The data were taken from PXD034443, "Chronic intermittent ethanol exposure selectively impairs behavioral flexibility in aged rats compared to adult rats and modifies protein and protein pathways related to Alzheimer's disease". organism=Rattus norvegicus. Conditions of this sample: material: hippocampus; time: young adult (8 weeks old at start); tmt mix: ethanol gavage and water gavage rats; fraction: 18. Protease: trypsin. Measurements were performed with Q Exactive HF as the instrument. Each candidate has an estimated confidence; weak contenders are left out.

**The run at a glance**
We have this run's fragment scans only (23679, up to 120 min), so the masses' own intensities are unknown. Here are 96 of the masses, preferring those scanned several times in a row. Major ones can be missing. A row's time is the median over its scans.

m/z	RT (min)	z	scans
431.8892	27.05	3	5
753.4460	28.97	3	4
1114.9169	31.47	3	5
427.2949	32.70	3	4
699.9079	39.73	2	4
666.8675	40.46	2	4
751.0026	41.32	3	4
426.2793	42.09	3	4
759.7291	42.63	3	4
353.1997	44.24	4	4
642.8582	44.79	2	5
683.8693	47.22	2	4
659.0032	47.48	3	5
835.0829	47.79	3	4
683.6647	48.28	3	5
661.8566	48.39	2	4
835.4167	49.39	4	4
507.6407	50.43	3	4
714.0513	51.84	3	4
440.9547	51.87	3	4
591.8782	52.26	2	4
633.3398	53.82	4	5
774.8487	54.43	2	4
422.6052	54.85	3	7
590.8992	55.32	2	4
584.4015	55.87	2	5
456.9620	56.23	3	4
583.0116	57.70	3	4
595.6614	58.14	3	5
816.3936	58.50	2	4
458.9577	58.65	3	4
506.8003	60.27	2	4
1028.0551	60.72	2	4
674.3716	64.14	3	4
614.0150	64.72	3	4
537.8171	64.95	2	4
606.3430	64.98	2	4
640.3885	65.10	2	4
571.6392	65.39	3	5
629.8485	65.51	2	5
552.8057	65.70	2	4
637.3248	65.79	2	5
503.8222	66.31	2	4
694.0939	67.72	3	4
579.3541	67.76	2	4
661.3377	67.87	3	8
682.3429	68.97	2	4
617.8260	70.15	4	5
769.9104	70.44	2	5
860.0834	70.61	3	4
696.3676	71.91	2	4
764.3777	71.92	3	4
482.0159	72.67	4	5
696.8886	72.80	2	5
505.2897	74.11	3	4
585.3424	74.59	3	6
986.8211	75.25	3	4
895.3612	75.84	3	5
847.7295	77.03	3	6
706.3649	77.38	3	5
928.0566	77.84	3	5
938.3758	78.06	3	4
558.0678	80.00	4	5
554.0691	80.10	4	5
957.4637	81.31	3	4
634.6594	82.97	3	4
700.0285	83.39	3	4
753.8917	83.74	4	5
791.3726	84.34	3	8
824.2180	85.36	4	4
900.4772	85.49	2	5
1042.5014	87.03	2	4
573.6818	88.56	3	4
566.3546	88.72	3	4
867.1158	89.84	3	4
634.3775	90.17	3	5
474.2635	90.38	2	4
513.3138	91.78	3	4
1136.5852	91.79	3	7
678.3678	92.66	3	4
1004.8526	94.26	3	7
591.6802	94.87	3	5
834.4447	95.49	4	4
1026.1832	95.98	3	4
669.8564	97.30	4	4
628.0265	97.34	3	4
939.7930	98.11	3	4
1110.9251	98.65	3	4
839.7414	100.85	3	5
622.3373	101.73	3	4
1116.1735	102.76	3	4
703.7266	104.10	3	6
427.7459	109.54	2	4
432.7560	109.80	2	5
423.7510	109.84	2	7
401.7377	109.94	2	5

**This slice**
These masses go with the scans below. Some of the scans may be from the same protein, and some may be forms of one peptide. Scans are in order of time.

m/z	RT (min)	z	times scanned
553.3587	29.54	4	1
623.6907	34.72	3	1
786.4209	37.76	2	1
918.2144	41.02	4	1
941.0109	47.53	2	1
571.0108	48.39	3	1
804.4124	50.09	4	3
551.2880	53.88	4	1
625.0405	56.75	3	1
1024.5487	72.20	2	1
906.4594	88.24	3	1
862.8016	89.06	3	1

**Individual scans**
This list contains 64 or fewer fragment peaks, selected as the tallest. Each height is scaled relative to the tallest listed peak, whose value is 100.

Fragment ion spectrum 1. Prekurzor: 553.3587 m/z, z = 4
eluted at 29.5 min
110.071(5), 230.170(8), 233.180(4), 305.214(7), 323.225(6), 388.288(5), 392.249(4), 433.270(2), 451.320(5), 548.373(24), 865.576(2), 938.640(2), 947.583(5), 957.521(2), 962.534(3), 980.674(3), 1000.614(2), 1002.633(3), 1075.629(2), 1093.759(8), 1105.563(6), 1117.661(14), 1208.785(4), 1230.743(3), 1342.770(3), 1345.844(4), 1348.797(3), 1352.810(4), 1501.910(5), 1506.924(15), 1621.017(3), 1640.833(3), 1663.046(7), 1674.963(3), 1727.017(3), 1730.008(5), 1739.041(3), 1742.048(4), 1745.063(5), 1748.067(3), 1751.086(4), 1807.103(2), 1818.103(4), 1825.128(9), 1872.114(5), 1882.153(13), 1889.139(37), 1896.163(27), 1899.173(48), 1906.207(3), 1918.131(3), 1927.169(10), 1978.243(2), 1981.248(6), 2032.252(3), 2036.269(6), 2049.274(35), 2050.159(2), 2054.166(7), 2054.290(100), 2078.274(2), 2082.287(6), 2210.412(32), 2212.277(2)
Ion assignments: y1 451.320, y2 548.373, y3 980.674, y4 1093.759, y5 1208.785, y6 1345.844, b1 433.270, b2 865.576, b3 1002.633, b4 1117.661, b5 1230.743, b6 1663.046, precursor 2210.412, imm. H 110.071, whole tag 305.214
Proposed peptide: [+304.2071]-QK[+304.2071]HDLK[+304.2071]PK[+304.2071]
Match probability: 90%
Other contenders: none

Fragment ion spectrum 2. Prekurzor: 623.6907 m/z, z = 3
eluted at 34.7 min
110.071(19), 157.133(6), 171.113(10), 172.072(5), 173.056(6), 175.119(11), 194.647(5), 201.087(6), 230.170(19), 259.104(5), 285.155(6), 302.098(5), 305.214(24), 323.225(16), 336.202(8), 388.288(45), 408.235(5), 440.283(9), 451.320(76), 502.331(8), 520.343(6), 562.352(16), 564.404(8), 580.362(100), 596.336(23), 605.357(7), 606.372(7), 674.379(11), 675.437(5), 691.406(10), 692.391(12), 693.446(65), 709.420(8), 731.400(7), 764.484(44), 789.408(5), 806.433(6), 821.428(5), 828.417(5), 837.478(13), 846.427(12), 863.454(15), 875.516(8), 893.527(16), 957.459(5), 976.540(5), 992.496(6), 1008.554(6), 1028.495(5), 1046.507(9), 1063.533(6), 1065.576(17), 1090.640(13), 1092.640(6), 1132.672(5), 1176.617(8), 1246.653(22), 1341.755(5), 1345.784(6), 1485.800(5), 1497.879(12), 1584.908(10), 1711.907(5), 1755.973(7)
Ion assignments: y1 451.320, y2 580.362, y3 693.446, y4 764.484, y5 893.527, y6 1008.554, y7 1065.576, y8 1497.879, y9 1584.908, y11 1755.973, b2 171.113, b3 285.155, b7 976.540, b9 1176.617, y2-H2O 562.352, y3-H2O 675.437, y5-H2O 875.516, GN internal 172.072, GD internal 173.056, EA internal 201.087, GNS internal 259.104, GDE internal 302.098, SK[+304.2071]-H2O internal 502.331, SK[+304.2071] internal 520.343, K[+304.2071]GD internal 605.357, GNSK[+304.2071] internal 691.406, SK[+304.2071]GD internal 692.391, whole tag 305.214
Proposed peptide: IGNSK[+304.2071]GDEALEK[+304.2071]
Match probability: 99%
Other contenders: none

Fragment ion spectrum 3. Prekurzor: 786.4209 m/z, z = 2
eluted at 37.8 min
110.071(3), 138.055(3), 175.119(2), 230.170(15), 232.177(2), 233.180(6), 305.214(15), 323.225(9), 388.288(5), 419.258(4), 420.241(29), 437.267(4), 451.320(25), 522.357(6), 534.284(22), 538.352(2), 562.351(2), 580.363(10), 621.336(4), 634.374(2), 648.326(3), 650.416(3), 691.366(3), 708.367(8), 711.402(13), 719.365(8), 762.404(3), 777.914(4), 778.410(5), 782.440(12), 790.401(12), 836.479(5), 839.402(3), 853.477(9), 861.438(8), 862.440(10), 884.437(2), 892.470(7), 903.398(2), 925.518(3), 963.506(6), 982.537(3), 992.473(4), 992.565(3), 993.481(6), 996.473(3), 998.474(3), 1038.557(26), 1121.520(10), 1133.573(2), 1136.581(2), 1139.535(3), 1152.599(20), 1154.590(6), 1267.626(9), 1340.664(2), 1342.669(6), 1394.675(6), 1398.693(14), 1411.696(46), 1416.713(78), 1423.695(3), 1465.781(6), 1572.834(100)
Ion assignments: y1 451.320, y2 580.363, y3 711.402, y4 782.440, y5 853.477, y8 1038.557, y9 1152.599, b1 420.241, b2 534.284, b4 648.326, b5 719.365, b6 790.401, b7 861.438, b8 992.473, b9 1121.520, y2-H2O 562.351, a5 691.366, a6 762.404, precursor-NH3^2 777.914, whole tag 305.214, precursor-NH3^2 iso1 778.410
Proposed peptide: [+304.2071]-N[+0.9840]NGGAAAMEK[+304.2071]
Match probability: 90%
Other contenders: [+304.2071]-NN[+0.9840]GGAAAMEK[+304.2071], probability 10%

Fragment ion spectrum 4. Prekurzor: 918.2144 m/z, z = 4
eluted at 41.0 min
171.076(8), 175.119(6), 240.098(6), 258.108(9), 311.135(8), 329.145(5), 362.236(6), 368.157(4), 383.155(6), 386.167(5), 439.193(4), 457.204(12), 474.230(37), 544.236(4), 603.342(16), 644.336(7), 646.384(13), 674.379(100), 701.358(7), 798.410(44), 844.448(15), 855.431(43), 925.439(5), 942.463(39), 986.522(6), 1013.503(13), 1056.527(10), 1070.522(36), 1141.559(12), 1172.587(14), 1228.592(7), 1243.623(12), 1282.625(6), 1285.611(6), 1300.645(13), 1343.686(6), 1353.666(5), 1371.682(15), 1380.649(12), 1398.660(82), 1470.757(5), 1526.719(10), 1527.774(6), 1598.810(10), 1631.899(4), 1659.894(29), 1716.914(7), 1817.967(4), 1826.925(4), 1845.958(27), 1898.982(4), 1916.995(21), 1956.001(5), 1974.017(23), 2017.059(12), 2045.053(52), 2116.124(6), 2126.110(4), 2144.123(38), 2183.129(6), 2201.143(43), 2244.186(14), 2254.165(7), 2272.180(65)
Ion assignments: y1 175.119, y4 474.230, y6 644.336, y7 701.358, y8 798.410, y9 855.431, y10 942.463, y11 1013.503, y12 1070.522, y13 1141.559, y14 1228.592, y15 1285.611, y16 1398.660, y18 1526.719, b1 362.236, b4 603.342, b5 674.379, b7 844.448, b9 1056.527, b12 1659.894, b13 1716.914, b14 1845.958, b15 1916.995, b16 1974.017, b17 2045.053, b18 2144.123, b19 2201.143, b20 2272.180, b32^2 1598.810, y4-NH3 457.204, y10-NH3 925.439, y16-H2O 1380.649, b15-H2O 1898.982, b16-H2O 1956.001, b18-H2O 2126.110, b19-H2O 2183.129, b20-H2O 2254.165, a5 646.384, a12 1631.899, a14 1817.967, a17 2017.059, a18 2116.124, a20 2244.186, P[+15.9949]G internal 171.076, GEA-H2O internal 240.098, GEA internal 258.108, SGAP[+15.9949] internal 329.145, P[+15.9949]GPD internal 383.155, P[+15.9949]GSAG internal 386.167
Proposed peptide: [+304.2071]-GPSGAP[+15.9949]GPDGNK[+304.2071]GEAGAVGAP[+15.9949]GSAGASGPGGLP[+15.9949]GER
Match probability: 75%
Other contenders: something unlisted, probability 25%

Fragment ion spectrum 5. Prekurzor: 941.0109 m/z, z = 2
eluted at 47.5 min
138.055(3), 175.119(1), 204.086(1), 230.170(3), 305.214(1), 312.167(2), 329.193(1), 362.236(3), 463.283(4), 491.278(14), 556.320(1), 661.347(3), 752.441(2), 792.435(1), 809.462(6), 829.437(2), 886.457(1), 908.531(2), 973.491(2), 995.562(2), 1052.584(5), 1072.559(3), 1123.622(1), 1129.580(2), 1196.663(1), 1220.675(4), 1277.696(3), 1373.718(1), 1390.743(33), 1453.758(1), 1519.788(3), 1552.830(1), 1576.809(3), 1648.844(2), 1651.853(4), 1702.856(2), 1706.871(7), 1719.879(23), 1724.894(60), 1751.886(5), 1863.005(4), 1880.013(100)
Ion assignments: y1 175.119, y3 329.193, y6 556.320, y8 752.441, y9 809.462, y10 908.531, y11 995.562, y12 1052.584, y13 1123.622, y14 1220.675, y15 1277.696, y16 1390.743, y17 1519.788, b1 362.236, b2 491.278, b4 661.347, b6 829.437, b7 886.457, b8 973.491, b9 1072.559, b10 1129.580, b14 1453.758, b15 1552.830, y3-NH3 312.167, y9-NH3 792.435, y16-NH3 1373.718, a2 463.283, whole tag 305.214
Proposed peptide: [+304.2071]-GEP[+15.9949]GPAGSVGPVGAVGPR
Match probability: 90%
Other contenders: none

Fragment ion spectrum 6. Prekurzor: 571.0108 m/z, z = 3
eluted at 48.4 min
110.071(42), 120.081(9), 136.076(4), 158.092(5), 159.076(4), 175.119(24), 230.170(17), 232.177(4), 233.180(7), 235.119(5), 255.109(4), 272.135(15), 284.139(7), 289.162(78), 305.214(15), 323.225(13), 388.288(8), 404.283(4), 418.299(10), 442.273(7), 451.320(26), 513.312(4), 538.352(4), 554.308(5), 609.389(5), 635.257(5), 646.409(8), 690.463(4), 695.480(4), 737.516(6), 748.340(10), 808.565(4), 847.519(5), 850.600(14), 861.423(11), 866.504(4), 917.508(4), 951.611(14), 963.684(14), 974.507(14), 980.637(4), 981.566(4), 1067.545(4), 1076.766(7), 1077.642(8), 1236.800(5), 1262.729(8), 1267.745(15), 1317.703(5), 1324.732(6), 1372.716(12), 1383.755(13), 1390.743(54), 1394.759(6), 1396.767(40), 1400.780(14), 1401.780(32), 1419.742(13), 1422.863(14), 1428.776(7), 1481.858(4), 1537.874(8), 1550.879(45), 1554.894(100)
Ion assignments: y1 175.119, y2 289.162, y5 635.257, y6 748.340, y7 861.423, y8 974.507, b1 737.516, b2 850.600, b3 963.684, b4 1076.766, b5 1236.800, b7 1422.863, y1-NH3 158.092, y2-NH3 272.135, whole tag 305.214
Proposed peptide: [+304.2071]-K[+304.2071]LILC[+57.0215]ADNR
Match probability: 99%
Other contenders: none

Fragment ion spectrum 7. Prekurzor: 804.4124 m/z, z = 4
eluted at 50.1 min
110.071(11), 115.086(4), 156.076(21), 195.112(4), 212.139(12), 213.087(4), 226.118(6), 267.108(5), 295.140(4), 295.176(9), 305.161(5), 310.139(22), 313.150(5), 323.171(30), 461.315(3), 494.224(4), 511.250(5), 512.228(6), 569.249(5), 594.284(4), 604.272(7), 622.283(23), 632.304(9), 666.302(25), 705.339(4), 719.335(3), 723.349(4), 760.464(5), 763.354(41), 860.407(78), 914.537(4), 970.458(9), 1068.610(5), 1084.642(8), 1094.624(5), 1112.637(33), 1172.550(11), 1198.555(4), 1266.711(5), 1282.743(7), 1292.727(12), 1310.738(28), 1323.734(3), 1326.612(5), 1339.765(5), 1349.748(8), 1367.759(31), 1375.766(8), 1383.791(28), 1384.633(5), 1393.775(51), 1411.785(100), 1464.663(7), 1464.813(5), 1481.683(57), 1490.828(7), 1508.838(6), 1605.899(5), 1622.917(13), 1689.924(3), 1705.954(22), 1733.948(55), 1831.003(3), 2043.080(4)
Ion assignments: y1 156.076, y4 512.228, y5 569.249, y6 666.302, y7 763.354, y8 860.407, y11 1172.550, y13 1384.633, y14 1481.683, b1 461.315, b4 760.464, b6 914.537, b8 1112.637, b10 1310.738, b11 1411.785, b12 1508.838, b13 1605.899, b14 1733.948, b15 1831.003, b17 2043.080, y2-NH3 267.108, y14-NH3 1464.663, b8-H2O 1094.624, b10-H2O 1292.727, b11-H2O 1393.775, b12-H2O 1490.828, a8 1084.642, a10 1282.743, a11 1383.791, a14 1705.954, PP internal 195.112, PD internal 213.087, PQ internal 226.118, PSQ-H2O internal 295.140, PPD internal 310.139, PSQ internal 313.150, PPQ internal 323.171, PPDPS internal 494.224, PPDPSQ internal 622.283, PPQPPD internal 632.304, imm. H 110.071
Proposed peptide: [+304.2071]-RPTTPGPTPTTPPQPPDPSQPPPGPMQH
Match probability: 99%
Other contenders: none

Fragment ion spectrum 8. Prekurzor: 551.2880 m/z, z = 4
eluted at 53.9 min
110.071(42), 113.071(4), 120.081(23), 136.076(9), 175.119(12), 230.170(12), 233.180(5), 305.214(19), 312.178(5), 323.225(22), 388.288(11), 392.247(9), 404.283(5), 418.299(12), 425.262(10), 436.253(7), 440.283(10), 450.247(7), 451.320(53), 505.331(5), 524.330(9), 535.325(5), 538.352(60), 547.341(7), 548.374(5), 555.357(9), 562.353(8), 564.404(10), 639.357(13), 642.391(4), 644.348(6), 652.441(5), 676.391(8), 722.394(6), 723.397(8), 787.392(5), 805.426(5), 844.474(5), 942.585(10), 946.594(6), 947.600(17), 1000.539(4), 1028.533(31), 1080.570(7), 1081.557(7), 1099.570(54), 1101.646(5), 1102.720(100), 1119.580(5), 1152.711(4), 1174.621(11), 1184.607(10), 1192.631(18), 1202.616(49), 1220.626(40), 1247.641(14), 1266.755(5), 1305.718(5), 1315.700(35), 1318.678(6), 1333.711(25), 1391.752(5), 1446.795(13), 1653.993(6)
Ion assignments: y1 175.119, y2 312.178, y3 425.262, y4 524.330, y5 639.357, b1 418.299, b2 555.357, b3 642.391, b5^2 450.247, b6 1028.533, b7 1099.570, y6-CH4SO 722.394, b7-H2O 1081.557, a6 1000.539, imm. H 110.071, imm. F 120.081, whole tag 305.214
Proposed peptide: [+304.2071]-IHSQEEAFAVM[+15.9949]DVLHR
Match probability: 99%
Other contenders: none

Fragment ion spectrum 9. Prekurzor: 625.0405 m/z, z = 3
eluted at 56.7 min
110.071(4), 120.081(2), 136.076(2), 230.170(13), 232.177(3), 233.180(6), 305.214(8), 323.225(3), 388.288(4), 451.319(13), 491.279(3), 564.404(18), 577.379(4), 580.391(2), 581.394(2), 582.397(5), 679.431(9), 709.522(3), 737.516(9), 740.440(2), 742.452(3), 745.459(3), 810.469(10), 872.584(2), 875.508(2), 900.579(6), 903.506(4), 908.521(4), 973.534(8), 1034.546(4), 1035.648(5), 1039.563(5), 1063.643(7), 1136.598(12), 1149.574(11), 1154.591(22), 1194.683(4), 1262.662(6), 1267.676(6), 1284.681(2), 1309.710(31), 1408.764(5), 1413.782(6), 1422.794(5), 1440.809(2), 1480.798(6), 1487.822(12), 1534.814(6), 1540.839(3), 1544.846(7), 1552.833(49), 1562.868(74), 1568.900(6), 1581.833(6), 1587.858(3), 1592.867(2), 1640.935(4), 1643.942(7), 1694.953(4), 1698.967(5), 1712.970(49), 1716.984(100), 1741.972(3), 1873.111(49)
Ion assignments: y1 451.319, y2 564.404, y3 679.431, y4 810.469, y5 973.534, y6 1136.598, b1 737.516, b2 900.579, b3 1063.643, b4 1194.683, b5 1309.710, b6 1422.794, a1 709.522, a2 872.584, a3 1035.648, precursor 1873.111, imm. Y 136.076, whole tag 305.214
Proposed peptide: [+304.2071]-K[+304.2071]YYMDLK[+304.2071]
Match probability: 99%
Other contenders: none

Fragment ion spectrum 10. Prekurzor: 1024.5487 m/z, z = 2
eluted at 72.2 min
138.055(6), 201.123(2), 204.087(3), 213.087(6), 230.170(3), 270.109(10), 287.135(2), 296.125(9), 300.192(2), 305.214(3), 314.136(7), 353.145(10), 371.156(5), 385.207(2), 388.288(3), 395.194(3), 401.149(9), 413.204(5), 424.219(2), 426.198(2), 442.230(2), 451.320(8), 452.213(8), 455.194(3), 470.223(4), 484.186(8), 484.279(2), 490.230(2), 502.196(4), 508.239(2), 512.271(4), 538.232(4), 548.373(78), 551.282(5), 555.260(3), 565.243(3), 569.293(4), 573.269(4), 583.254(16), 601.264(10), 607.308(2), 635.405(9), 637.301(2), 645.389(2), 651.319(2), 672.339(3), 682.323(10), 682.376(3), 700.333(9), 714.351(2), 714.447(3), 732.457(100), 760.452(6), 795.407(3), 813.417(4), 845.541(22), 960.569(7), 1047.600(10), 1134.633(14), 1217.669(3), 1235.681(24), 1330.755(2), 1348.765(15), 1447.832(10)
Ion assignments: y1 451.320, y2 548.373, y3 635.405, y4 732.457, y5 845.541, y6 960.569, y7 1047.600, y8 1134.633, y9 1235.681, y10 1348.765, y11 1447.832, b4 401.149, b5 502.196, b6 601.264, b7 700.333, b8 813.417, y4-H2O 714.447, y9-H2O 1217.669, y10-H2O 1330.755, b5-H2O 484.186, b6-H2O 583.254, b7-H2O 682.323, b8-H2O 795.407, a6 573.269, a7 672.339, TV internal 201.123, PD internal 213.087, GPD internal 270.109, PDT-H2O internal 296.125, TVV internal 300.192, PDT internal 314.136, GPDT internal 371.156, PDTV internal 413.204, PDTVV internal 512.271, whole tag 305.214
Proposed peptide: MGPDTVVITSSDLPSPK[+304.2071]
Match probability: 99%
Other contenders: none

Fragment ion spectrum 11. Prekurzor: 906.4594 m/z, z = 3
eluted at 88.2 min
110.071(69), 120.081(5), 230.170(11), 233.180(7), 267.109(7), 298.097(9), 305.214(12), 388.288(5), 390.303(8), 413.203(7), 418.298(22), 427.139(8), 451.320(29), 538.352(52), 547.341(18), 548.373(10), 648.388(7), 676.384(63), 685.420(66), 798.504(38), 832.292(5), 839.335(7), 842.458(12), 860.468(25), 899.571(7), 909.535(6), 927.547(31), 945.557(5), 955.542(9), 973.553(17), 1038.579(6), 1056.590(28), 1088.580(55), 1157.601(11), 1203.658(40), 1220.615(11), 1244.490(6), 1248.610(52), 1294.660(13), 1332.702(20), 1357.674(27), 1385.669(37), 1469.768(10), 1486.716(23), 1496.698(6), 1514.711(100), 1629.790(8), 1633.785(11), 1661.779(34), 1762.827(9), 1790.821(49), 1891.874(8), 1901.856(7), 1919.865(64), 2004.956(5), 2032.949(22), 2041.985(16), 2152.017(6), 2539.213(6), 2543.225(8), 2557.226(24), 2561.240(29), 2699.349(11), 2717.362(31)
Ion assignments: y1 451.320, y2 538.352, y3 685.420, y4 798.504, y5 927.547, y6 1056.590, y7 1203.658, y8 1332.702, y9 1469.768, y10 1629.790, y14 2041.985, b1 418.298, b2 547.341, b3 676.384, b5 860.468, b6 973.553, b7 1088.580, b8 1248.610, b9 1385.669, b10 1514.711, b11 1661.779, b12 1790.821, b13 1919.865, b14 2032.949, y5-H2O 909.535, y6-H2O 1038.579, b5-H2O 842.458, b6-H2O 955.542, b10-H2O 1496.698, b13-H2O 1901.856, a1 390.303, a3 648.388, a6 945.557, a8 1220.615, a9 1357.674, a10 1486.716, a11 1633.785, a12 1762.827, a13 1891.874, a14 2004.956, precursor 2717.362, HE internal 267.109, C[+57.0215]H internal 298.097, PSID internal 413.203, C[+57.0215]HE internal 427.139, imm. H 110.071, imm. F 120.081, whole tag 305.214
Proposed peptide: [+304.2071]-IEEPSIDC[+57.0215]HEFEELFSK[+304.2071]
Match probability: 99%
Other contenders: none

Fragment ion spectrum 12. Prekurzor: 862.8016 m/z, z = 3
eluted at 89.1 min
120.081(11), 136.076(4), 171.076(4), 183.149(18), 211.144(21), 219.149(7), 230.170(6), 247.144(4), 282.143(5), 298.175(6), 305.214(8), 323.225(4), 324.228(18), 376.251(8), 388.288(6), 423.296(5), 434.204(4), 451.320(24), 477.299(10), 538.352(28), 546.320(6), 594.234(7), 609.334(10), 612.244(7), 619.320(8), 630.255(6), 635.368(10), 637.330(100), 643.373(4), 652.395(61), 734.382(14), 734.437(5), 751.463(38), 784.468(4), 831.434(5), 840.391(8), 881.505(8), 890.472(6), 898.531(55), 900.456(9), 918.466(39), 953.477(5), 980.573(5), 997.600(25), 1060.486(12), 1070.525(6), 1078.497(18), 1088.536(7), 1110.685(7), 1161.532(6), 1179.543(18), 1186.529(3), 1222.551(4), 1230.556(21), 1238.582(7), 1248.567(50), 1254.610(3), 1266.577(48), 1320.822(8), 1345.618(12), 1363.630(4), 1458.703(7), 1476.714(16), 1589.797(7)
Ion assignments: y1 451.320, y2 538.352, y3 652.395, y4 751.463, y5 898.531, y6 997.600, y7 1110.685, y9 1320.822, b1 376.251, b2 477.299, b3 637.330, b4 734.382, b5 831.434, b6 918.466, b7 1078.497, b8 1179.543, b9 1266.577, b10 1363.630, b11 1476.714, b12 1589.797, y3-NH3 635.368, y4-NH3 734.437, y5-NH3 881.505, y6-NH3 980.573, b3-H2O 619.320, b6-H2O 900.456, b7-H2O 1060.486, b8-H2O 1161.532, b9-H2O 1248.567, b10-H2O 1345.618, b11-H2O 1458.703, a3 609.334, a6 890.472, a9 1238.582, PL-CO internal 183.149, PL internal 211.144, VF-CO internal 219.149, VF internal 247.144, PPS internal 282.143, SPL internal 298.175, PLL internal 324.228, PLLV internal 423.296, PPSC[+57.0215]TS internal 630.255, imm. F 120.081, whole tag 305.214
Proposed peptide: [+304.2071]-ATC[+57.0215]PPSC[+57.0215]TSPLLVFVNSK[+304.2071]
Match probability: 99%
Other contenders: none

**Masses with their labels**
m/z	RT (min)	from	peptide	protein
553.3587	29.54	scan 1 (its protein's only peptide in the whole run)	[+304.2071]-QK[+304.2071]HDLK[+304.2071]PK[+304.2071]	Mrpl52 (rests on one peptide)
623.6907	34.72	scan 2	IGNSK[+304.2071]GDEALEK[+304.2071]	Psat1
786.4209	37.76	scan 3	[+304.2071]-N[+0.9840]NGGAAAMEK[+304.2071] (site uncertain)	Psat1
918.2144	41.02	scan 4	[+304.2071]-GPSGAP[+15.9949]GPDGNK[+304.2071]GEAGAVGAP[+15.9949]GSAGASGPGGLP[+15.9949]GER (uncertain)	Col1a2, if the peptide is right
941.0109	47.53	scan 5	[+304.2071]-GEP[+15.9949]GPAGSVGPVGAVGPR	Col1a2
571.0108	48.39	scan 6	[+304.2071]-K[+304.2071]LILC[+57.0215]ADNR	Dgkd
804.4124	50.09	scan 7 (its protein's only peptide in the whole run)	[+304.2071]-RPTTPGPTPTTPPQPPDPSQPPPGPMQH	Ppp1r11 (rests on one peptide)
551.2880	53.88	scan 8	[+304.2071]-IHSQEEAFAVM[+15.9949]DVLHR	Pdxk
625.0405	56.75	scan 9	[+304.2071]-K[+304.2071]YYMDLK[+304.2071]	RCG49429 (A6J305)
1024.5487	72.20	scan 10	MGPDTVVITSSDLPSPK[+304.2071]	Pdxk
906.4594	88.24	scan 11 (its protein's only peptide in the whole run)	[+304.2071]-IEEPSIDC[+57.0215]HEFEELFSK[+304.2071]	Fmn2 (rests on one peptide)
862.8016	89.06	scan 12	[+304.2071]-ATC[+57.0215]PPSC[+57.0215]TSPLLVFVNSK[+304.2071]	Dgkd

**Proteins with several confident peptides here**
- Scans 2 and 3: 2 peptides of Phosphoserine aminotransferase (Psat1, A0A0G2KAC0). These scans cover residues 260-269 and 307-318 of its 370 residues.
- Scans 6 and 12: 2 peptides of Diacylglycerol kinase (Dgkd, A0ABK0M875). These scans cover residues 189-197 and 378-395 of its 1286 residues.
- Scans 8 and 10: 2 peptides of Pyridoxal kinase (Pdxk, O35331). These scans cover residues 162-194 of its 312 residues.